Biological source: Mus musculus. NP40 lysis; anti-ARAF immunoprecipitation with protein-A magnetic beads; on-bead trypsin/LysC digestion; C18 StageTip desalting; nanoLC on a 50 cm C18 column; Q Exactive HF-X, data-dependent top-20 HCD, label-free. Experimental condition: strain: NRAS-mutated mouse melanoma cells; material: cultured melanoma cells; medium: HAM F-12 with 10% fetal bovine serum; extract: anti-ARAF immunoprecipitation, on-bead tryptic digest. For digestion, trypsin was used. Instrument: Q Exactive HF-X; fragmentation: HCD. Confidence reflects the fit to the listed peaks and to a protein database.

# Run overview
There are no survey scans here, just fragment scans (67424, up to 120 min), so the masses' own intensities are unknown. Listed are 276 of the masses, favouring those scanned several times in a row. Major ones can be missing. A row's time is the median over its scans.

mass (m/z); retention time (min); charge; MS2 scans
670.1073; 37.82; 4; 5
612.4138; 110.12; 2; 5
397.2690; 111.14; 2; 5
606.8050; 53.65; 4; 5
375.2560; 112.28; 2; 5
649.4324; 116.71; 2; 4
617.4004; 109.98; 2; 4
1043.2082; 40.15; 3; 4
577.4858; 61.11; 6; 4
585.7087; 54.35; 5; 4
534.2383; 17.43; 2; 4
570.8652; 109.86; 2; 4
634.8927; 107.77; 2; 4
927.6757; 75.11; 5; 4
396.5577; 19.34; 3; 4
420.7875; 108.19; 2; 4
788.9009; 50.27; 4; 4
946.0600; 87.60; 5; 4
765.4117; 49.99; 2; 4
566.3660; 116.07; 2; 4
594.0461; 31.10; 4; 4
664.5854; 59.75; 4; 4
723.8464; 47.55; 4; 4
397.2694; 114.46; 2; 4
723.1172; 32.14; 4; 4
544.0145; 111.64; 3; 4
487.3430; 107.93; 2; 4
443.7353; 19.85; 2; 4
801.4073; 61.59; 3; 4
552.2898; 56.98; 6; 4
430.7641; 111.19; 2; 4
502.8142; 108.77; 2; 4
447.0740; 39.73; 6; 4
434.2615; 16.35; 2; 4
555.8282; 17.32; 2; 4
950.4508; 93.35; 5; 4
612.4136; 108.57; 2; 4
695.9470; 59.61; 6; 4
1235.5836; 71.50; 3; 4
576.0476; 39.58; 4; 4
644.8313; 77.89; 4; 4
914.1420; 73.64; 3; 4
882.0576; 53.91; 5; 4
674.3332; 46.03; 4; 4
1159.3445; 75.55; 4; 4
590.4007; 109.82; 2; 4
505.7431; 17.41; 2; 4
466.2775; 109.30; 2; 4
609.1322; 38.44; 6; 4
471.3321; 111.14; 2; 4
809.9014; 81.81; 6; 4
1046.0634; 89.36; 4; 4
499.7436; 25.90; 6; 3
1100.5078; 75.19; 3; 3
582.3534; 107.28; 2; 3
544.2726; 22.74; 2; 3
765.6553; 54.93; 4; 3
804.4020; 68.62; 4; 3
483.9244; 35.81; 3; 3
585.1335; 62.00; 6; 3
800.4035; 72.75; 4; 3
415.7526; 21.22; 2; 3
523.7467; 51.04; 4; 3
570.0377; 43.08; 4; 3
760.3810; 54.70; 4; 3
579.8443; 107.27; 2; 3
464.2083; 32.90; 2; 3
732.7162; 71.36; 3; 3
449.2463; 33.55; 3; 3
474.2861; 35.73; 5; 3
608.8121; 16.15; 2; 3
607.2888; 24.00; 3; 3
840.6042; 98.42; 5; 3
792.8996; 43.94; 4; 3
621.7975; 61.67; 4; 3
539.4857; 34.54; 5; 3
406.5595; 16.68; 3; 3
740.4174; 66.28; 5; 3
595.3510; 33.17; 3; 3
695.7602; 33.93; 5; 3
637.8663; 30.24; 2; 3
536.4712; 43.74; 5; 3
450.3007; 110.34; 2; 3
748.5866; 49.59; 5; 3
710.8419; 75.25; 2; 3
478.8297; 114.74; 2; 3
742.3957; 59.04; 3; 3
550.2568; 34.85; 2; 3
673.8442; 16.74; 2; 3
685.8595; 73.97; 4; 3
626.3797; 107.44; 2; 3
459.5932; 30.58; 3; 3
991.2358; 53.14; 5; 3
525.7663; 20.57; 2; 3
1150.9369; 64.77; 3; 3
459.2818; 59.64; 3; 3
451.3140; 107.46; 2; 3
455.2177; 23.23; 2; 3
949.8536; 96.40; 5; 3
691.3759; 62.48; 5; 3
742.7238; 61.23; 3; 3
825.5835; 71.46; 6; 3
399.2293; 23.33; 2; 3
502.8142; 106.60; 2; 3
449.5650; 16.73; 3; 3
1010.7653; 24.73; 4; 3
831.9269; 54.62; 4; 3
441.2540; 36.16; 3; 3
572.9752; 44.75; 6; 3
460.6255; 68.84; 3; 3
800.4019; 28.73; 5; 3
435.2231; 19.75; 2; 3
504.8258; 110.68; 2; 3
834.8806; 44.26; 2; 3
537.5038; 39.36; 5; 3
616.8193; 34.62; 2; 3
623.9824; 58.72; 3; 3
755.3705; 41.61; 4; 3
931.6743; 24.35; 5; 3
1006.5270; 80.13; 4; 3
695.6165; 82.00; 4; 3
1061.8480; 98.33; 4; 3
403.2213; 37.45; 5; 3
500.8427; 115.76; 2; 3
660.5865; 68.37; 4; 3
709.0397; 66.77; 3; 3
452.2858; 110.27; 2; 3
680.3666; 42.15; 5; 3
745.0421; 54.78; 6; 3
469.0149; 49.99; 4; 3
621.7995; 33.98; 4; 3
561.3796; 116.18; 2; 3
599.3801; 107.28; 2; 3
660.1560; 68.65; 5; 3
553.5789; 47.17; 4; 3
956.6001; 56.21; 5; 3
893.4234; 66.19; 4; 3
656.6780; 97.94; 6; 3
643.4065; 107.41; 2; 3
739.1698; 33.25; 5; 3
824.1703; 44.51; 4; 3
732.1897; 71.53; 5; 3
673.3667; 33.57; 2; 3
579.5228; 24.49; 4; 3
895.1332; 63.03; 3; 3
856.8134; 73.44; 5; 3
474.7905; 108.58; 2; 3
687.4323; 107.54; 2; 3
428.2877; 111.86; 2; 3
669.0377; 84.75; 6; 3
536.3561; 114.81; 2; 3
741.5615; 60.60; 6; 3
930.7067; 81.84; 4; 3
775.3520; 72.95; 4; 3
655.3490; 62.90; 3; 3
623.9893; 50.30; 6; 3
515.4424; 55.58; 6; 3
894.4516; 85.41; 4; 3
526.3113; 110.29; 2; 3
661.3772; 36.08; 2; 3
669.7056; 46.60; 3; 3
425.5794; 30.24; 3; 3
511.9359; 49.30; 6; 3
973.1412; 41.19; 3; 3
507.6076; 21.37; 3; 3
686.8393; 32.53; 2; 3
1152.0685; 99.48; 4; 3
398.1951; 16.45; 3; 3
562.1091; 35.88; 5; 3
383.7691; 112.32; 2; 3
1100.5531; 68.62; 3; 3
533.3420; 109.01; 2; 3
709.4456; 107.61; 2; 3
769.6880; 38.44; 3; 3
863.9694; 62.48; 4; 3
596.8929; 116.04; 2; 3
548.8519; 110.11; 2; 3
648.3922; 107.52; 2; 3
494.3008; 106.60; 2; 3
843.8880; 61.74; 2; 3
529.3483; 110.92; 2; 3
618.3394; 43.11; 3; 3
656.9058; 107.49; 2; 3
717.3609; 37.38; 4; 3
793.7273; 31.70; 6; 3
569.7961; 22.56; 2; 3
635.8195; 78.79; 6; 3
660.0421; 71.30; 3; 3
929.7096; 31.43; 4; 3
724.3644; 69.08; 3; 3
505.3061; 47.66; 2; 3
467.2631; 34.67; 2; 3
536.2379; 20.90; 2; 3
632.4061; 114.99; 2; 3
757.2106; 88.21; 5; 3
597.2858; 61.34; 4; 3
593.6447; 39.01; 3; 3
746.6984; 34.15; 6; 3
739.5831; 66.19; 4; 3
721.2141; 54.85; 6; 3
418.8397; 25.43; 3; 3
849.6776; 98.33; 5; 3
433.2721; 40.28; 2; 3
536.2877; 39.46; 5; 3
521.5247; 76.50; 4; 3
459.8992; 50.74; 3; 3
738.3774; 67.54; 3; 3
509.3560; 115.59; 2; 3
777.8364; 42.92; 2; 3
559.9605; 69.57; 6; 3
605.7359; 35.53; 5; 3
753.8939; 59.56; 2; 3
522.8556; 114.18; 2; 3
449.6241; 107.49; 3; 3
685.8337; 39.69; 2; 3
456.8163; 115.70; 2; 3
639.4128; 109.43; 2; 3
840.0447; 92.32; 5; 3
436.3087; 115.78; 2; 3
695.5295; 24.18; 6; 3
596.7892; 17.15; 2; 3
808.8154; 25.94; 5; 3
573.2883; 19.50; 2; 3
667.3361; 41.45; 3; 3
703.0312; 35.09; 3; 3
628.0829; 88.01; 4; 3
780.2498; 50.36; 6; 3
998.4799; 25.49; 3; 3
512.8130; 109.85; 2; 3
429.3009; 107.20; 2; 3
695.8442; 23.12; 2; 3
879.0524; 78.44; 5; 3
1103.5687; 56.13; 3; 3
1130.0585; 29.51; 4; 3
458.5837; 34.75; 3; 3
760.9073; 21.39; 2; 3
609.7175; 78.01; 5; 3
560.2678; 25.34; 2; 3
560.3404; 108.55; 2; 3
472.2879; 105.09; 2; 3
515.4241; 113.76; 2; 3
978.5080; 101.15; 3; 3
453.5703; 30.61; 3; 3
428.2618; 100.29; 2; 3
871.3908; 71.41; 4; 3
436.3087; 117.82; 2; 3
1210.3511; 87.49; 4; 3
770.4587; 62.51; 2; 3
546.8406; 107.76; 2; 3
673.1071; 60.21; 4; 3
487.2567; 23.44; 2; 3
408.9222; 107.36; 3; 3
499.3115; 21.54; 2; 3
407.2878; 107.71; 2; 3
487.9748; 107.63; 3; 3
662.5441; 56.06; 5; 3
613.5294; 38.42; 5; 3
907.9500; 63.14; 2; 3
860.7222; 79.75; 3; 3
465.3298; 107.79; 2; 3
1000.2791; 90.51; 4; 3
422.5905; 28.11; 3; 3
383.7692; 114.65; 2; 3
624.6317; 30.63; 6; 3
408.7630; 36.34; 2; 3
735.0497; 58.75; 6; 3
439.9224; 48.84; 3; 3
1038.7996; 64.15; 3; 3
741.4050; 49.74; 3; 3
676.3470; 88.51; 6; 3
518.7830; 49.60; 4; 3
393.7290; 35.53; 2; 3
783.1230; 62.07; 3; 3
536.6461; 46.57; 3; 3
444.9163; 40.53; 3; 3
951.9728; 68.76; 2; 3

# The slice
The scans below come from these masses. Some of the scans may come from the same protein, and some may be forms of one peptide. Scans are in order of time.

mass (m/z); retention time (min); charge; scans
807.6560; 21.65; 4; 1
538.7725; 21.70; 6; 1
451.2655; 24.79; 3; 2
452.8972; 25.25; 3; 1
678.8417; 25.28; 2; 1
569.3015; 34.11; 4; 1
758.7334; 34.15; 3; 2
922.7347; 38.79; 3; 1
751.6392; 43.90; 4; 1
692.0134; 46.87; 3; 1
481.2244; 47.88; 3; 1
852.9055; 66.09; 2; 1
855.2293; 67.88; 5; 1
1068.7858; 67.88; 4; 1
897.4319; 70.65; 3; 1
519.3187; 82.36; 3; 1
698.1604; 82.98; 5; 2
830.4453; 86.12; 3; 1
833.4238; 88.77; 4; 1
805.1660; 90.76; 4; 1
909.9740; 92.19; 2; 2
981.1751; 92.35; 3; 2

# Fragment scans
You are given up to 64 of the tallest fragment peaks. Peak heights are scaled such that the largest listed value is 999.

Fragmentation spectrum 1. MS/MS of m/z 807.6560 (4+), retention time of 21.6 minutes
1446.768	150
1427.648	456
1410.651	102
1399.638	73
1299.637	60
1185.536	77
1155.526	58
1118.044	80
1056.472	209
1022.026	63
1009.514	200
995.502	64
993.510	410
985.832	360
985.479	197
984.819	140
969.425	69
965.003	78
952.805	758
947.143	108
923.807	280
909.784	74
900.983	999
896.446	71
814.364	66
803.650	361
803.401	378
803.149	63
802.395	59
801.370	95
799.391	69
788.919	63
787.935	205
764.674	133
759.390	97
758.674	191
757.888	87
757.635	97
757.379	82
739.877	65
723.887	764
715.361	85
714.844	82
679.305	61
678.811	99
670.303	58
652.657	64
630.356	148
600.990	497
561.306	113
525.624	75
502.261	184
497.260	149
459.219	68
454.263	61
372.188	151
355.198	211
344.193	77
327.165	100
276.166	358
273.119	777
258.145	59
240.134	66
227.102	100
Fragment ions:
y2 +TR	276.17
y4 +PE	502.26
y5 +K	630.36
y8 +PHE	993.51
y8++	497.26
y9++ +K	561.31
y12 +PVE	1446.77
y12++	723.89
y13++ +K	787.94
y13+++	525.62
y15++ +PE	900.98
y15+++	600.99
y17++ +GA	965.00
y18++ +N	1022.03
y24+++	923.81
y25+++ +S	952.81
y26+++ +V	985.83
y27+++ +A	1009.51
b3 +SNA	273.12
b4 +V	372.19
b5 +S	459.22
b13++	678.81
b14 +A	1427.65
b21++	1118.04
b24++ +PHE	1299.64
b27+++ +KPE	984.82
b13-NH3++	670.30
a4	344.19
parent-H2O++++	803.15
parent-NH3++++	803.40
internal PE	227.10
internal EK-H2O	240.13
internal EK	258.15
internal PEK	355.20
internal EKPV	454.26
parent-NH3++++ 13C	803.65
Proposed sequence: SNAVSPTRNEENGAPEKPVEKPHEKPETR - 0.99

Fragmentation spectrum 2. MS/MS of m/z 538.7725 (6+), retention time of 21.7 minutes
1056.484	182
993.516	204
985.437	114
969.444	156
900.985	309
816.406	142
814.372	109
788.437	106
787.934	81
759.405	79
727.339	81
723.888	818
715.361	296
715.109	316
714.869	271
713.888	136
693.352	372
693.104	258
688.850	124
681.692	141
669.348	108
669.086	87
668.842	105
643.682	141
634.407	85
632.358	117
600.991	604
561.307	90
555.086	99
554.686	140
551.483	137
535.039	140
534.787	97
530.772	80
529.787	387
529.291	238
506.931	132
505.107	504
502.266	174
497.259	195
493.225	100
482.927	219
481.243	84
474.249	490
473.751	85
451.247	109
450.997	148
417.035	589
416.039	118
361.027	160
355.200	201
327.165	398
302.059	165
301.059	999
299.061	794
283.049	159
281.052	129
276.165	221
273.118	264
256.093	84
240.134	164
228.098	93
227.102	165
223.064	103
Same neutral mass as scan 1, in a different charge state and at about the same time. The peaks in common include that scan's y4, y8, y8++, y9++, y12++, y13++, y15++ and y15+++.
Fragment ions:
y2 +TR	276.17
y4 +PE	502.27
y6 +EK	759.41
y8 +PH	993.52
y8++	497.26
y9++ +K	561.31
y12++ +PVE	723.89
y12+++	482.93
y13++ +K	787.93
y15++ +PE	900.99
y15+++	600.99
y17+++ +GA	643.68
y18+++ +N	681.69
b3 +SNA	273.12
b3-NH3	256.09
internal PEK	355.20
internal PTRNEE	727.34
y13++ 13C	788.44
Proposed sequence: SNAVSPTRNEENGAPEKPVEKPHEKPETR - 0.90

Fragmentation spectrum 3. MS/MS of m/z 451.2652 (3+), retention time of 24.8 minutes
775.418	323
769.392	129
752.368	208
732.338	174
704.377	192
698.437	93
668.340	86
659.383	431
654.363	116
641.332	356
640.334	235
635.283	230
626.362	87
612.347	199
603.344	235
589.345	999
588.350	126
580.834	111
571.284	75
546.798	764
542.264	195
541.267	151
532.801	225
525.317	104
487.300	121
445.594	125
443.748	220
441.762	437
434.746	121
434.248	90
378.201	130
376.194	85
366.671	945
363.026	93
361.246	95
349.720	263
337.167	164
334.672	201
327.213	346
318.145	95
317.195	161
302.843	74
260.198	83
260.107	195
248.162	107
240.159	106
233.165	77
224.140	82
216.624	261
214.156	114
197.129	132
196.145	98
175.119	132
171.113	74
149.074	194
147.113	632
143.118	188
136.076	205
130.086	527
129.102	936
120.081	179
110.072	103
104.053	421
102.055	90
Fragment ions:
y1 +K	147.11
y2 +L	260.20
y6	698.44
y6++	349.72
b3 +RLG	327.21
b5 +PT	525.32
b6 +E	654.36
b8++ +GR	434.25
b10++ +PQ	546.80
b11++ +L	603.34
y1-H2O	129.10
y1-NH3	130.09
y10-H2O++	532.80
y11-H2O++	589.35
a6	626.36
parent-NH3+++	445.59
immonium E	102.06
Proposed sequence: RLGPTEGRPQLK - 0.99

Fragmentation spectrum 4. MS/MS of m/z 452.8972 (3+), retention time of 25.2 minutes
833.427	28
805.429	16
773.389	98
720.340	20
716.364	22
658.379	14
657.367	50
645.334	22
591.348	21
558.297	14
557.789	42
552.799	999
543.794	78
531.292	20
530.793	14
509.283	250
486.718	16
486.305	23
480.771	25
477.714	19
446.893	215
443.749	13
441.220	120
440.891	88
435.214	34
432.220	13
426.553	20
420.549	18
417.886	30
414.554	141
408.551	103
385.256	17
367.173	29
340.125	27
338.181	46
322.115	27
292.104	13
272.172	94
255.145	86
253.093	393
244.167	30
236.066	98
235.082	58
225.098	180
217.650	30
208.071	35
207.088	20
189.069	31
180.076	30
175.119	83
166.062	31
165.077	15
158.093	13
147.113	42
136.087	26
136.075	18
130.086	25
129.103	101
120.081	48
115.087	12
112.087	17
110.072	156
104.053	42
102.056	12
Fragment ions:
y1 +R	175.12
y2 +P	272.17
y3 +I	385.26
y4 +T	486.31
y6 +GN	657.37
y8++ +FR	480.77
y9++ +G	509.28
y10++ +S	552.80
y11+++ +H	414.55
b2 +DH	253.09
b3 +S	340.13
b9++	486.72
y1-NH3	158.09
y2-NH3	255.15
y10-H2O++	543.79
b2-H2O	235.08
b3-H2O	322.12
b9-H2O++	477.71
a2	225.10
parent-H2O+++	446.89
immonium H	110.07
immonium R-NH3	112.09
immonium F	120.08
Proposed sequence: DHSGFRGNTIPR - 0.99

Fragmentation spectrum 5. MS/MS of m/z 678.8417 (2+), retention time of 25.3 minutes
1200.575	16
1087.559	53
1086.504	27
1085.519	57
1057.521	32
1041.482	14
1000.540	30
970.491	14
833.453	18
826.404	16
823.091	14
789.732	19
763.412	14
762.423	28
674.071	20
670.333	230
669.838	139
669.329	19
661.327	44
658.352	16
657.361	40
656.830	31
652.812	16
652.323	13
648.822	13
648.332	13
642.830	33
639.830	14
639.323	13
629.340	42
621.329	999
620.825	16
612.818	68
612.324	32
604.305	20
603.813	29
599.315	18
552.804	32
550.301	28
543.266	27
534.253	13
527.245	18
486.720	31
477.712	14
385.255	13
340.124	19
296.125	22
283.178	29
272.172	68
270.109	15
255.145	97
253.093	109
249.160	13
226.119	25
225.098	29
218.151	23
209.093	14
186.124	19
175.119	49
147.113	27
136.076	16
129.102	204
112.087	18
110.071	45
Same neutral mass as scan 4, in a different charge state and at about the same time. Recurring here: that scan's b2, b3, b9++, y1, y2, y3, y6 and y10++.
Fragment ions:
y1 +R	175.12
y2 +P	272.17
y3 +I	385.26
y6 +GNT	657.36
y10++	552.80
y11++ +H	621.33
b2 +DH	253.09
b3 +S	340.12
b9++	486.72
b10 +I	1085.52
b10++	543.27
y2-NH3	255.15
y9-NH3	1000.54
y10-NH3	1087.56
y11-H2O++	612.32
y11-NH3++	612.82
b9-H2O++	477.71
b10-H2O++	534.25
a2	225.10
a10	1057.52
parent-H2O++	669.84
parent-NH3++	670.33
immonium H	110.07
immonium R-NH3	112.09
Proposed sequence: DHSGFRGNTIPR - 0.99

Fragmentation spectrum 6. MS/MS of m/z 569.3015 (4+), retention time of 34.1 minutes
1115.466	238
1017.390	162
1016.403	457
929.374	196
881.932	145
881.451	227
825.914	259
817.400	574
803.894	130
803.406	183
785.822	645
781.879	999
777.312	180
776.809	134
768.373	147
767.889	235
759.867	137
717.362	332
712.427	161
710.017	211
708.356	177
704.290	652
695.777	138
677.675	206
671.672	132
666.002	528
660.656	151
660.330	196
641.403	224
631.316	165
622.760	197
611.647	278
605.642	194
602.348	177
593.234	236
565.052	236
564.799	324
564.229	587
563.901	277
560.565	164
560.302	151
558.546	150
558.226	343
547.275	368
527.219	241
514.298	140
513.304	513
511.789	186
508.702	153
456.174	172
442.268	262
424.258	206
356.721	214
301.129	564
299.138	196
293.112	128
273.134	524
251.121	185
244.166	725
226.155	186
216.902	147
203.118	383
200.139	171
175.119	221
Fragment ions:
y2 +PK	244.17
y4 +PT	442.27
y5 +A	513.30
y6 +K	641.40
y7 +A	712.43
y7++	356.72
y19++++	511.79
b9++	547.28
b11++ +PA	631.32
b13++ +AT	717.36
b14++ +E	781.88
b15++ +A	817.40
b16++ +K	881.45
b17+++ +A	611.65
b19+++ +PT	677.68
y2-H2O	226.16
y4-H2O	424.26
b5-H2O++	299.14
b13-H2O++	708.36
parent-H2O++++	564.80
parent-NH3++++	565.05
Proposed sequence: DDDRIPRPQPAATEAKAPTPK - 0.90

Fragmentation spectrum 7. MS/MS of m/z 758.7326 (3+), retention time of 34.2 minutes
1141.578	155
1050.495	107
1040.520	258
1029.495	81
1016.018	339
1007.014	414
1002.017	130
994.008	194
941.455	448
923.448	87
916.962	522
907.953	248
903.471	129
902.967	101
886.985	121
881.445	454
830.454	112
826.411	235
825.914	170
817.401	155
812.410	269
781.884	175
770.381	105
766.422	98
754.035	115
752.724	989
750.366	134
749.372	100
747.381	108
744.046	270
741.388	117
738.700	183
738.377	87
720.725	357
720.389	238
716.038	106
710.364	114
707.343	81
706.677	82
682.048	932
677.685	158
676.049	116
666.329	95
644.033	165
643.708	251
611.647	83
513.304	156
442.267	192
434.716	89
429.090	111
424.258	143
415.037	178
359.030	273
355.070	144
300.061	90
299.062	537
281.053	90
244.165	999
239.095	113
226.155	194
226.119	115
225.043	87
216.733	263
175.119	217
Same neutral mass as scan 6, at another charge and at about the same time. The peaks in common include that scan's b14++, b15++, b16++, y2, y4 and y5.
Fragment ions:
y2 +PK	244.17
y4 +PT	442.27
y5 +A	513.30
y16++	830.45
y18+++ +RI	643.71
y19+++ +D	682.05
y20+++ +D	720.39
b7++	434.72
b14++	781.88
b15++ +A	817.40
b16++ +K	881.45
b17++ +A	916.96
b19++ +PT	1016.02
y2-H2O	226.16
y4-H2O	424.26
b17-H2O++	907.95
b19-H2O++	1007.01
parent-H2O+++	752.72
y20+++ 13C	720.73
Proposed sequence: DDDRIPRPQPAATEAKAPTPK - 0.90
Looks chimeric with: SSSNTVESTSLYNK [z=2] - y7 812.41, y8 941.46, y9 1040.52, y10 1141.58

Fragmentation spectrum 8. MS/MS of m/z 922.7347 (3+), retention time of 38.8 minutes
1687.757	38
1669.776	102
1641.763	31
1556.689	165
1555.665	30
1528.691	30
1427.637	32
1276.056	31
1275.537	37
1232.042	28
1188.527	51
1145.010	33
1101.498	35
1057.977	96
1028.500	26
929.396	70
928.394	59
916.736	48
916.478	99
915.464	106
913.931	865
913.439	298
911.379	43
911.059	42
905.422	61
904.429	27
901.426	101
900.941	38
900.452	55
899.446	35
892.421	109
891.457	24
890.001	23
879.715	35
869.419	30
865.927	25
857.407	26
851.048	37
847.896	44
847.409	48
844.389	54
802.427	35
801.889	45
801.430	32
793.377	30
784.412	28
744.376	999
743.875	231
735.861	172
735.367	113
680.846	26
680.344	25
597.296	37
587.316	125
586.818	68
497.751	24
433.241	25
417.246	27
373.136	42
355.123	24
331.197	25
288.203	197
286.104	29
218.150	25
Fragment ions:
y2 +AK	218.15
y4 +SQ	433.24
y8++	497.75
y17++	1057.98
y18++ +S	1101.50
y19++ +S	1145.01
y20++ +S	1188.53
y21++ +S	1232.04
y23+++ +SS	879.72
b3-H2O	286.10
b4-H2O	373.14
parent-H2O+++	916.74
Proposed sequence: [Acetyl]-SSSSSSSPKEETYEEDREFESQAK - 0.90

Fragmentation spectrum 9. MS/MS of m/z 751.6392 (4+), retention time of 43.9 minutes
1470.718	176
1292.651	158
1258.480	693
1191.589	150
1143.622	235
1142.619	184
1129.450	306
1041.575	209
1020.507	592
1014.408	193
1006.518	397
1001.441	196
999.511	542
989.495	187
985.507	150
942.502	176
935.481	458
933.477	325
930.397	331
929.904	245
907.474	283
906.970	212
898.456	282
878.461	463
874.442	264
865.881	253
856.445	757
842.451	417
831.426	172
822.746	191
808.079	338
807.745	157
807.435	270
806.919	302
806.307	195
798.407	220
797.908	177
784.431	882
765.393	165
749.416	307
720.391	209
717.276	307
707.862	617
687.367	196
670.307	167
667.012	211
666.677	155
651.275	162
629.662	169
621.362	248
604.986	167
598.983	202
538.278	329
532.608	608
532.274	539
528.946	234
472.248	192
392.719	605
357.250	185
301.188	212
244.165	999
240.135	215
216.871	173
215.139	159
Fragment ions:
y2 +PK	244.17
y3 +L	357.25
y5 +TY	621.36
y6 +Q	749.42
y8 +QE	1006.52
y10 +GQ	1191.59
y11 +T	1292.65
b8	878.46
b12++	707.86
b12+++	472.25
b14++ +PT	806.92
b14+++	538.28
b15++ +V	856.45
b16++ +T	906.97
b16+++	604.99
b17++ +G	935.48
b18++ +Q	999.51
b18+++	666.68
b9-H2O	989.50
b14-H2O++	797.91
b14-NH3++	798.41
b16-NH3++	898.46
b18+++ 13C	667.01
b16++ 13C	907.47
Proposed sequence: SSSRIFLSERHNPTVTGQQEQTYLPK - 0.90

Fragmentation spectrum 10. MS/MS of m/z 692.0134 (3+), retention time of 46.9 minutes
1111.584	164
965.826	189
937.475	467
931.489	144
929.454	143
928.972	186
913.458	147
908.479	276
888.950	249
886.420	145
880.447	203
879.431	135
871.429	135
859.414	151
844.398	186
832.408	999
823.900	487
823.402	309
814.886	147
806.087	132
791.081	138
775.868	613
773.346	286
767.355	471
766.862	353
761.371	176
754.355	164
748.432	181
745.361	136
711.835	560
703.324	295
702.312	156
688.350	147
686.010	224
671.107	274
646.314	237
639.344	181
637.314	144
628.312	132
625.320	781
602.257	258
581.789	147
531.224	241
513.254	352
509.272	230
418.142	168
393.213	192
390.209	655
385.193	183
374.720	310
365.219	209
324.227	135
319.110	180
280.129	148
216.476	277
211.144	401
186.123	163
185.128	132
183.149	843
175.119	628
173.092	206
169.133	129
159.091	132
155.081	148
Fragment ions:
y1 +R	175.12
y6	748.43
y6++	374.72
y10++	581.79
y11++ +E	646.31
y12++ +M	711.84
y13++ +Q	775.87
y14++ +L	832.41
y15++ +I	888.95
y16++ +P	937.48
y16+++	625.32
y11-H2O++	637.31
y12-NH3++	703.32
y13-H2O++	766.86
y13-NH3++	767.36
y14-H2O++	823.40
y14-NH3++	823.90
b3-H2O	280.13
b4-H2O	393.21
a2	173.09
parent-H2O+++	686.01
internal PI-CO	183.15
internal PI	211.14
internal PIL	324.23
Proposed sequence: EAPILQMEQNGDFGRGRR - 0.99

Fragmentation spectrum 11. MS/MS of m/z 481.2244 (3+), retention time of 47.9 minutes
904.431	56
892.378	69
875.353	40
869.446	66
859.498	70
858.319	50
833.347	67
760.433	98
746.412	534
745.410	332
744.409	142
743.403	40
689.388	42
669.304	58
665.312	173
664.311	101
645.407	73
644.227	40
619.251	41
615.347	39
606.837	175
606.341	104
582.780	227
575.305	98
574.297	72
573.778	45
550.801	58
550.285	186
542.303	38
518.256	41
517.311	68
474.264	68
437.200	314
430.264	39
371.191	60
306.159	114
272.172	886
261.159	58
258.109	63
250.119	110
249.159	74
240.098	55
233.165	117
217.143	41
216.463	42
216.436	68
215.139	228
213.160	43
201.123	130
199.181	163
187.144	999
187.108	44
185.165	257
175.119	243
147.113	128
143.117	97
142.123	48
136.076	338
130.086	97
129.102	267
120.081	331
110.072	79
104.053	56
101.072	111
Fragment ions:
y1 +R	175.12
y2 +M	306.16
y3 +M	437.20
y4 +I	550.29
y5 +D	665.31
y8++ +RDV	518.26
y9++ +E	582.78
y10++ +Y	664.31
b7	892.38
y9-H2O++	573.78
b7-NH3	875.35
a2	250.12
immonium M	104.05
immonium Y	136.08
Proposed sequence: NYERDVDIMMR - 0.99
Looks chimeric with: VIQEIVDKSGVVR [z=3] - b2 213.16, y5 517.31, y6 645.41, y7 760.43, y8 859.50

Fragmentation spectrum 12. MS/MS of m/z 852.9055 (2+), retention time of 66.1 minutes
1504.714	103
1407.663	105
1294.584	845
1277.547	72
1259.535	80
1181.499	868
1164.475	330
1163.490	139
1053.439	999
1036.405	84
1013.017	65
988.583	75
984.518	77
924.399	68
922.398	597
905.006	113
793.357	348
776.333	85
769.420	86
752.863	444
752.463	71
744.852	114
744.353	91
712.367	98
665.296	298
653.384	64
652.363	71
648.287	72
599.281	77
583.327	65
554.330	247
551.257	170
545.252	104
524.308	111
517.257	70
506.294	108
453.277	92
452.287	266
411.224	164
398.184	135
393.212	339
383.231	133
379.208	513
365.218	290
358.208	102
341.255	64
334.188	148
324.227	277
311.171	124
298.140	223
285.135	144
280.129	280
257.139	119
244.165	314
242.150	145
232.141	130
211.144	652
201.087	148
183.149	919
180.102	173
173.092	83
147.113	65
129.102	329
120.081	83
Fragment ions:
y2 +GR	232.14
y3 +F	379.21
y5 +GD	551.26
y6 +N	665.30
y7 +Q	793.36
y8 +E	922.40
y9 +M	1053.44
y10 +Q	1181.50
y11 +L	1294.58
y12 +I	1407.66
y13 +P	1504.71
y13++	752.86
b2 +EA	201.09
b3 +P	298.14
b4 +I	411.22
b5 +L	524.31
b6 +Q	652.36
y7-NH3	776.33
y9-NH3	1036.41
y10-H2O	1163.49
y10-NH3	1164.48
y11-NH3	1277.55
y13-NH3++	744.35
b3-H2O	280.13
b4-H2O	393.21
b5-H2O	506.29
a2	173.09
a4	383.23
internal PI-CO	183.15
internal PI	211.14
internal LQ	242.15
internal PIL	324.23
internal PILQ	452.29
internal PILQM	583.33
internal PILQME	712.37
immonium F	120.08
y13-NH3++ 13C	744.85
Proposed sequence: EAPILQMEQNGDFGR - 0.99
Looks chimeric with: IM[Oxidation]HFPTWVDLKGEDSVPDTVHHVVVPVNPK [z=4] - y1 147.11, y2 244.17, y3 358.21, b3 398.18, b4 545.25, y5 554.33, y7 752.46

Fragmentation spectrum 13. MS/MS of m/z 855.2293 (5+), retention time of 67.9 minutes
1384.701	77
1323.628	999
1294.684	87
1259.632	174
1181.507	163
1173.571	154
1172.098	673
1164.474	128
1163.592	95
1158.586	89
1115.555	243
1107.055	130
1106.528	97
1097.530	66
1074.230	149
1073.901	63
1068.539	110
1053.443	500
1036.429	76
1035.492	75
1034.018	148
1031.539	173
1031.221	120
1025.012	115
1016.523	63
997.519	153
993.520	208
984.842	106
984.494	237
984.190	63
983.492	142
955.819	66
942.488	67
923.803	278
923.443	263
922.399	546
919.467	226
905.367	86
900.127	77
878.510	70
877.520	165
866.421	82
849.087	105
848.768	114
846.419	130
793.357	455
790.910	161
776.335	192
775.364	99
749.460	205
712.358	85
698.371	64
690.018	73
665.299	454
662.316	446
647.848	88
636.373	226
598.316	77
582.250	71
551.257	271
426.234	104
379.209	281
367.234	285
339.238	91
Relative to scan 12, this peptide measures about 2567.31 Da heavier. Recurring here: that scan's y3, y5, y6, y7, y8, y9 and y10.
Fragment ions:
y3 +FGR	379.21
y5 +GD	551.26
y6 +N	665.30
y7 +Q	793.36
y8 +E	922.40
y9 +M	1053.44
y10 +Q	1181.51
b8	997.52
b10++ +PT	598.32
b11 +V	1294.68
b11++	647.85
b12++ +T	698.37
b14++ +GQ	790.91
b16++ +QE	919.47
b17++ +Q	983.49
b18++ +T	1034.02
b19++ +Y	1115.56
b20++ +L	1172.10
b24++	1384.70
b25+++ +P	955.82
b26+++ +I	993.52
b27+++ +L	1031.22
b28+++ +Q	1073.90
y7-NH3	776.34
y8-NH3	905.37
y9-NH3	1036.43
y10-NH3	1164.47
y10-H2O++	582.25
b15-NH3++	846.42
b18-H2O++	1025.01
b19-H2O++	1106.53
b20-NH3++	1163.59
internal LPK	339.24
internal PKEA	426.23
internal PKEAPI	636.37
b28+++ 13C	1074.23
Proposed sequence: IFLSERHNPTVTGQQEQTYLPKEAPILQMEQNGDFGR - 0.99

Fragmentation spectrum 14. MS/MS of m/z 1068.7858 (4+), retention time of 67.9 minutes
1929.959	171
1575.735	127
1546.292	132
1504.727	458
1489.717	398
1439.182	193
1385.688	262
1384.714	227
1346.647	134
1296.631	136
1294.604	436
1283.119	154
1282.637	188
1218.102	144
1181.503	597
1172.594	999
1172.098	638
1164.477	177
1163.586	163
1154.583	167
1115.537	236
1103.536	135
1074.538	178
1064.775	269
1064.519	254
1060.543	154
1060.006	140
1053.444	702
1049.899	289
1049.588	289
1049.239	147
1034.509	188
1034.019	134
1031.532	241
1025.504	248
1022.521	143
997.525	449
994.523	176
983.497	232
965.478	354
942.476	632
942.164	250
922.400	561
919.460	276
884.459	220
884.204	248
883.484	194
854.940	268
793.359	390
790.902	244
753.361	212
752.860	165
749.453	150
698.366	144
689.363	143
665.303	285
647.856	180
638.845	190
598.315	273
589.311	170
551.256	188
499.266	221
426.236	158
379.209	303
Same neutral mass as scan 13, in a different charge state and at about the same time. Recurring here: that scan's b24++, y3, y5, y6, y7, y8, y9 and y10.
Fragment ions:
y3 +FGR	379.21
y5 +GD	551.26
y6 +N	665.30
y7 +Q	793.36
y8 +E	922.40
y9 +M	1053.44
y10 +Q	1181.50
y11 +L	1294.60
y13 +PI	1504.73
y13++	752.86
y14 +A	1575.74
y17 +PKE	1929.96
y17++	965.48
y19++ +YL	1103.54
y21++ +QT	1218.10
y22++ +E	1282.64
y23++ +Q	1346.65
y25++ +GQ	1439.18
y26++ +T	1489.72
b7	883.48
b8 +N	997.53
b8++	499.27
b10++ +PT	598.32
b11++ +V	647.86
b12++ +T	698.37
b14++ +GQ	790.90
b15++ +Q	854.94
b16++ +E	919.46
b17++ +Q	983.50
b18++ +T	1034.02
b19++ +Y	1115.54
b20++ +L	1172.10
b24++	1384.71
b27++ +PIL	1546.29
y10-NH3	1164.48
b10-H2O++	589.31
b11-H2O++	638.85
b12-H2O++	689.36
b18-NH3++	1025.50
b20-NH3++	1163.59
parent-NH3++++	1064.52
internal PKEA	426.24
y13++ 13C	753.36
parent-NH3++++ 13C	1064.78
b20++ 13C	1172.59
Proposed sequence: IFLSERHNPTVTGQQEQTYLPKEAPILQMEQNGDFGR - 0.99

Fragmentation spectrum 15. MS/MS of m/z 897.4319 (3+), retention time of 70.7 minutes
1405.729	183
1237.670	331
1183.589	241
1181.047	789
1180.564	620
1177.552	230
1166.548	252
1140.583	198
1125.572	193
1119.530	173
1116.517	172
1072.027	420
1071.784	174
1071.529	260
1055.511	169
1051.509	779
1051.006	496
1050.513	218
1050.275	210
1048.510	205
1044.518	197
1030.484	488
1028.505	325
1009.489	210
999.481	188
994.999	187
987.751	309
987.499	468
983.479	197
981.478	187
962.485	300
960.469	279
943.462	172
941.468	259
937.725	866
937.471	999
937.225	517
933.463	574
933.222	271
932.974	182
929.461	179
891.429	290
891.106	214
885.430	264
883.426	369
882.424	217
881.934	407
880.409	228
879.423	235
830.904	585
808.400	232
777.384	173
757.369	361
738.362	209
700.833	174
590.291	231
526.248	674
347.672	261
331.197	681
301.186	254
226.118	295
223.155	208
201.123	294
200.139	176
Fragment ions:
y3 +PSK	331.20
y5 +MQ	590.29
y9	1030.48
y10 +F	1177.55
b5++	347.67
b8++ +IED	526.25
b11++ +YVS	700.83
b12++ +L	757.37
b13++ +F	830.90
b14++ +P	879.42
b17++ +VED	1051.01
b18++ +M	1116.52
b19++ +Q	1180.56
parent-H2O+++	891.43
b17++ 13C	1051.51
Proposed sequence: RHREDIEDYVSLFPVEDMQPSK - 0.90

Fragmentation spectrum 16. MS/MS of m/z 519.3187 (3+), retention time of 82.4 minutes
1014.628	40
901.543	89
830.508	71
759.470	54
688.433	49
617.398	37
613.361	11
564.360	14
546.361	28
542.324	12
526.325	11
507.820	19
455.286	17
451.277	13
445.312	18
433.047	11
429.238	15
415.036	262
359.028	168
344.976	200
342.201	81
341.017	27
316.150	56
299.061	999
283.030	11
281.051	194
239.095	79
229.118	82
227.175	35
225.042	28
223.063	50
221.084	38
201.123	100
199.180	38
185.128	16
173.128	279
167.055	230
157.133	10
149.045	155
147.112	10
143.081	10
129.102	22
Fragment ions:
y1 +K	147.11
y4 +GKL	445.31
y5 +T	546.36
y6 +A	617.40
y7 +A	688.43
y8 +A	759.47
y9 +A	830.51
y10 +A	901.54
y10++	451.28
y11 +L	1014.63
y11++	507.82
y12++ +L	564.36
b2 +SL	201.12
b3 +D	316.15
b4 +L	429.24
b5 +L	542.32
y1-H2O	129.10
a2	173.13
internal LDL	342.20
internal LDLL	455.29
Proposed sequence: SLDLLLAAAAATGKLK - 0.99

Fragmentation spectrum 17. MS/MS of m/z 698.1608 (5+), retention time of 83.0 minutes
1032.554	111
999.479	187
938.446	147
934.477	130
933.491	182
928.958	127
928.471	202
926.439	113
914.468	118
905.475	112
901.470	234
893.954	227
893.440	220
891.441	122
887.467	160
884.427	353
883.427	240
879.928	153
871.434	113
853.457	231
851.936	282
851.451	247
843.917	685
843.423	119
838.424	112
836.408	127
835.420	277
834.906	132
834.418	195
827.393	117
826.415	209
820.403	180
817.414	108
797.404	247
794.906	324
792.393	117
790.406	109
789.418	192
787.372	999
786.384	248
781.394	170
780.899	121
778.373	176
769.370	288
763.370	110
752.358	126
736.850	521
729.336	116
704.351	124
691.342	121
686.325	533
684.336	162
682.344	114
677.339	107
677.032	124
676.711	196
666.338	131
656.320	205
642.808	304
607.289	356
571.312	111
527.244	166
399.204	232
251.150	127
Fragment ions:
y6	797.40
y6++	399.20
y10++	607.29
y11++ +A	642.81
y12++ +S	686.33
y13++ +T	736.85
y14++ +T	787.37
y15++ +L	843.92
y16++ +V	893.44
b5	656.32
b13++	794.91
b14++ +I	851.45
y14-H2O++	778.37
y15-H2O++	834.91
b11-NH3++	684.34
b13-NH3++	786.38
Proposed sequence: WQNNLLPSRQFGFIVLTTSAGIMDHEEARR - 0.90

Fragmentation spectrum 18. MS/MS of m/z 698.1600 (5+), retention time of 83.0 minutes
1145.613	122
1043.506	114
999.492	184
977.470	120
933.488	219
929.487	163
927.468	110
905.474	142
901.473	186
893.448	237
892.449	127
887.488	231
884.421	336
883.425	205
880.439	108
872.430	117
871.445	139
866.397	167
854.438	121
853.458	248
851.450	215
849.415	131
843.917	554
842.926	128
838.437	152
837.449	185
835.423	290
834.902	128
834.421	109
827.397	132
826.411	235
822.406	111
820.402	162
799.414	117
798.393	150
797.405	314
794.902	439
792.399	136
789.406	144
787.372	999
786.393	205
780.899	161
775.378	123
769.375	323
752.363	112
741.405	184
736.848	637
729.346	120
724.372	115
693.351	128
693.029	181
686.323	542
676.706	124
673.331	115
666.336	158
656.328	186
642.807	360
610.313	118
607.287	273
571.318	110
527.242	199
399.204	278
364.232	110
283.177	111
Same precursor as scan 17 and at about the same time. Shared peaks include that scan's y6++, y10++, y11++, y12++, y13++, y14++, y15++ and y16++.
Fragment ions:
y6	797.41
y6++	399.20
y10++	607.29
y11++ +A	642.81
y12++ +S	686.32
y13++ +T	736.85
y14++ +T	787.37
y15++ +L	843.92
y16++ +V	893.45
b13++	794.90
b14++ +I	851.45
y15-H2O++	834.90
b6-NH3	752.36
b7-NH3	849.42
b10-H2O++	610.31
b13-NH3++	786.39
b14-NH3++	842.93
Proposed sequence: WQNNLLPSRQFGFIVLTTSAGIMDHEEARR - 0.90

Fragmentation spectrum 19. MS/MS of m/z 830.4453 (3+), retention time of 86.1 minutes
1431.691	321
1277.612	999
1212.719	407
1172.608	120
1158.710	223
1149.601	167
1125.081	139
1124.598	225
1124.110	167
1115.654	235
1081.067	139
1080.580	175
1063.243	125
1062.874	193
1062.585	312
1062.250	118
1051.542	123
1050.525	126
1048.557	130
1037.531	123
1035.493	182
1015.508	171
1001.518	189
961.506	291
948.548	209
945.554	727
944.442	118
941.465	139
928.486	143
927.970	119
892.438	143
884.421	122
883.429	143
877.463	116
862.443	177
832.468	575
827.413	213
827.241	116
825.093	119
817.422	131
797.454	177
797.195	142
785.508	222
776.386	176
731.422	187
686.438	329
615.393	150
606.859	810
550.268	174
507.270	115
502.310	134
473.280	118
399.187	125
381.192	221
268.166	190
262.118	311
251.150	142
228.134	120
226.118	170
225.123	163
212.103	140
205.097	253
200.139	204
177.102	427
Fragment ions:
y5	731.42
y6 +T	832.47
y7 +I	945.55
y7++	473.28
y9 +GI	1115.65
y10 +P	1212.72
y10++	606.86
y19++	1080.58
y20++ +S	1124.11
b8	862.44
b9 +V	961.51
b10 +S	1048.56
b12 +ND	1277.61
b14 +PG	1431.69
b2-H2O	225.12
b4-H2O	399.19
internal PGI	268.17
Proposed sequence: [Acetyl]-SLSSAFRAVSNDPGIITWRIEK - 0.99

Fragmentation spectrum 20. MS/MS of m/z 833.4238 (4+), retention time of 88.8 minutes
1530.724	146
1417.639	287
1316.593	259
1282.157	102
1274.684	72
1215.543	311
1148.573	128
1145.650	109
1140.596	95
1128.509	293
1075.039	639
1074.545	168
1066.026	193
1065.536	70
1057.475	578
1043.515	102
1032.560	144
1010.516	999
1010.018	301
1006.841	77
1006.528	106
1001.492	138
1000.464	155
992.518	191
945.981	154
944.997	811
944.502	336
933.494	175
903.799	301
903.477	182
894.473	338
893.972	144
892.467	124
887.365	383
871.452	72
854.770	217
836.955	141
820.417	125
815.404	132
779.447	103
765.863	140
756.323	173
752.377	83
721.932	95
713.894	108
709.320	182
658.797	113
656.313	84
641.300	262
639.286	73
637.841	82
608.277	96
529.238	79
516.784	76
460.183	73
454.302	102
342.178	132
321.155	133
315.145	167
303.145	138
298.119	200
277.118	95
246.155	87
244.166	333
Relative to scan 18, this peptide measures about 156.10 Da lighter. Moved by the same mass, divided by the ion's charge: scan 18's y6 to 641.30 (y5 here), y6++ to 321.16 (y5++ here), y10++ to 529.24 (y9++ here), y12++ to 608.28 (y11++ here), y13++ to 658.80 (y12++ here).
Fragment ions:
y2 +AR	246.16
y5 +HEE	641.30
y5++	321.16
y6 +D	756.32
y7 +M	887.37
y8 +I	1000.46
y9 +G	1057.48
y9++	529.24
y10 +A	1128.51
y11 +S	1215.54
y11++	608.28
y12 +T	1316.59
y12++	658.80
y13 +T	1417.64
y13++	709.32
y14 +L	1530.72
y14++	765.86
y15++ +V	815.40
y23+++	854.77
y24+++ +L	892.47
b2 +WQ	315.15
b5 +NNL	656.31
b2-NH3	298.12
b5-NH3	639.29
b6-NH3	752.38
internal NNL	342.18
Proposed sequence: WQNNLLPSRQFGFIVLTTSAGIMDHEEAR - 0.99

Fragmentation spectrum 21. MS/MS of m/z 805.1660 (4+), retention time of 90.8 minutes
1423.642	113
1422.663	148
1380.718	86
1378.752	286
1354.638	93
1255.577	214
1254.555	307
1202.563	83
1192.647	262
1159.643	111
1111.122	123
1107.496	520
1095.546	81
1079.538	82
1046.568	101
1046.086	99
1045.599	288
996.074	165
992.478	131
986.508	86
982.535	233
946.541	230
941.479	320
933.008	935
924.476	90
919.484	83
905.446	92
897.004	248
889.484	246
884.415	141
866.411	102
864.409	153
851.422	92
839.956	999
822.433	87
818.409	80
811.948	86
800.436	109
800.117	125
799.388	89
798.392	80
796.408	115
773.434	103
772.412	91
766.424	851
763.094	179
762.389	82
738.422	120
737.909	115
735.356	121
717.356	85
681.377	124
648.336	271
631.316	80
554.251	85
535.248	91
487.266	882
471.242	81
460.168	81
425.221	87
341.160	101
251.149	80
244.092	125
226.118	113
Fragment ions:
y4	487.27
y12++	681.38
y13++ +I	737.91
y14++ +G	766.42
y15++ +F	839.96
y16++ +V	889.48
y17++ +S	933.01
y18++ +V	982.54
b4	535.25
b5 +L	648.34
b6 +S	735.36
b7 +E	864.41
b8 +Q	992.48
b9 +D	1107.50
b9++	554.25
b10 +F	1254.56
y17-NH3++	924.48
b5-NH3	631.32
b6-H2O	717.36
b12-H2O	1422.66
b12-NH3	1423.64
internal EN	244.09
internal PGW	341.16
internal SEQD	460.17
Proposed sequence: KENYLSEQDFVSVFGITRGQFTALPGWK - 0.99

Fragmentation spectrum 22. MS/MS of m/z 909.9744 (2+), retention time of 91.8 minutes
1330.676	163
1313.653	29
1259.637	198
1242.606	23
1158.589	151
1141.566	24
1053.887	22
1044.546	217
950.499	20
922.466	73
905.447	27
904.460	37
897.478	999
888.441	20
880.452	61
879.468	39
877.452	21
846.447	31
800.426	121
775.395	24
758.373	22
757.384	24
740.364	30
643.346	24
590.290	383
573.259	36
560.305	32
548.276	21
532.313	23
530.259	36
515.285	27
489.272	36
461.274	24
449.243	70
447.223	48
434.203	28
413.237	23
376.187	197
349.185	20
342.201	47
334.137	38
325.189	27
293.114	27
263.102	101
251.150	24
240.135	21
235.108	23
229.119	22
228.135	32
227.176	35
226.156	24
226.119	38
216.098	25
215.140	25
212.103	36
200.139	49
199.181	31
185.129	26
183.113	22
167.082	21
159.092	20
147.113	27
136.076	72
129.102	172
Fragment ions:
y3 +SSR	349.19
y6 +PGS	590.29
y8 +PL	800.43
y9 +P	897.48
y9++	449.24
y10 +F	1044.55
y11 +N	1158.59
y12 +T	1259.64
y13 +A	1330.68
b2 +FD	263.10
b3 +L	376.19
b4 +L	489.27
b5 +A	560.31
b7 +TN	775.40
b8 +F	922.47
y6-NH3	573.26
y9-H2O	879.47
y9-NH3	880.45
y11-NH3	1141.57
y12-NH3	1242.61
y13-NH3	1313.65
b6-H2O	643.35
b7-H2O	757.38
b7-NH3	758.37
b8-H2O	904.46
b8-NH3	905.45
a2	235.11
a4	461.27
a5	532.31
internal LA	185.13
internal LL-CO	199.18
internal TN	216.10
internal LL	227.18
internal DL	229.12
internal DLL	342.20
internal DLLA	413.24
internal ATNF	434.20
Proposed sequence: FDLLATNFPPLPGSSSR - 0.99

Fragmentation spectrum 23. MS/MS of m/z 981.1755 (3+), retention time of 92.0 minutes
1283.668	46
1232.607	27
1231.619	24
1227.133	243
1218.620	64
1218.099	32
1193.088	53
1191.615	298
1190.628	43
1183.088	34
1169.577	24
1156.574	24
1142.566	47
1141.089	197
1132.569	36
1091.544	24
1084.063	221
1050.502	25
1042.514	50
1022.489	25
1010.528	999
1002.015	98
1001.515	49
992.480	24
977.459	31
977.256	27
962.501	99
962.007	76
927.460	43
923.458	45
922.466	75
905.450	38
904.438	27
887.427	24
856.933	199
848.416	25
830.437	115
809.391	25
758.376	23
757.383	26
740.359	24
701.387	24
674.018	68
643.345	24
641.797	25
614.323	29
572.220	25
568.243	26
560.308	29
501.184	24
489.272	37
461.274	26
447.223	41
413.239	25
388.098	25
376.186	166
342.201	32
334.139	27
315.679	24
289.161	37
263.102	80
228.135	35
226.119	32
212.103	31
Relative to scan 22, the neutral mass is about 1122.57 Da heavier. The peaks in common include that scan's b2, b3, b4, b5 and b8. Moved by the same mass, divided by the ion's charge: that scan's y9++ to 1010.53 (y19++ here).
Fragment ions:
y2 +NR	289.16
y6	701.39
y7 +E	830.44
y9 +PD	1042.51
y16++	856.93
y18++ +PL	962.01
y19++ +P	1010.53
y20++ +F	1084.06
y21++ +N	1141.09
y22++ +T	1191.62
y23++ +A	1227.13
y24++ +L	1283.67
b2 +FD	263.10
b3 +L	376.19
b4 +L	489.27
b5 +A	560.31
b8 +TNF	922.47
y8-H2O	927.46
y16-NH3++	848.42
y19-NH3++	1002.02
y21-NH3++	1132.57
y22-NH3++	1183.09
y23-NH3++	1218.62
b6-H2O	643.35
b7-H2O	757.38
b7-NH3	758.38
b8-NH3	905.45
b9-H2O	1001.52
a4	461.27
internal DLL	342.20
internal DLLA	413.24
y18++ 13C	962.50
Proposed sequence: FDLLATNFPPLPGSSSRVPDELGLENR - 0.99

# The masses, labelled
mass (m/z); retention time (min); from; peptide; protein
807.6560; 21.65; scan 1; SNAVSPTRNEENGAPEKPVEKPHEKPETR; Larp4
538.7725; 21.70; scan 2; SNAVSPTRNEENGAPEKPVEKPHEKPETR; Larp4
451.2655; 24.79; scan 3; RLGPTEGRPQLK; Mrps12
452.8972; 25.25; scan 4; DHSGFRGNTIPR; Larp4
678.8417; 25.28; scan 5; DHSGFRGNTIPR; Larp4
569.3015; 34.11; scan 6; DDDRIPRPQPAATEAKAPTPK; Larp4
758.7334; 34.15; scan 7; DDDRIPRPQPAATEAKAPTPK; Larp4
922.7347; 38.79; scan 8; [Acetyl]-SSSSSSSPKEETYEEDREFESQAK; Hnrnpll
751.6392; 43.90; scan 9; SSSRIFLSERHNPTVTGQQEQTYLPK; Larp4
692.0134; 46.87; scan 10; EAPILQMEQNGDFGRGRR; Larp4
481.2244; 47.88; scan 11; NYERDVDIMMR; Riok1
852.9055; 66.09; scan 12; EAPILQMEQNGDFGR; Larp4
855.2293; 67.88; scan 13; IFLSERHNPTVTGQQEQTYLPKEAPILQMEQNGDFGR; Larp4
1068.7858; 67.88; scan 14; IFLSERHNPTVTGQQEQTYLPKEAPILQMEQNGDFGR; Larp4
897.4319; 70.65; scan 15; RHREDIEDYVSLFPVEDMQPSK; Med24
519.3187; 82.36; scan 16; SLDLLLAAAAATGKLK; Med24
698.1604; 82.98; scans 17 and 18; WQNNLLPSRQFGFIVLTTSAGIMDHEEARR; Rps15a
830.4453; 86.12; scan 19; [Acetyl]-SLSSAFRAVSNDPGIITWRIEK; Avil
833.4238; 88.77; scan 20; WQNNLLPSRQFGFIVLTTSAGIMDHEEAR; Rps15a
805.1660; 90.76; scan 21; KENYLSEQDFVSVFGITRGQFTALPGWK; Avil
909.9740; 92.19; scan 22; FDLLATNFPPLPGSSSR; Larp4
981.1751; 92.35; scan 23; FDLLATNFPPLPGSSSRVPDELGLENR; Larp4

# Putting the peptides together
- Scans 1, 2, 4, 5, 6, 7, 9, 10, 12, 13, 14, 22 and 23: 9 peptides of La-related protein 4 (Larp4, Q8BWW4). These scans cover residues 398-441, 451-498, 638-666 and 670-681 of its 719 residues.
- Scans 15 and 16: 2 peptides of Mediator of RNA polymerase II transcription subunit 24 (Med24, Q99K74). These scans cover residues 445-460 and 833-854 of its 987 residues.
- Scans 17, 18 and 20: 2 peptides of Small ribosomal subunit protein uS8 (Rps15a, P62245). These scans cover residues 89-118 of its 130 residues.
- Scans 19 and 21: 2 peptides of Advillin (Avil, Q0VEI6). These scans cover residues 2-23 and 781-808 of its 819 residues.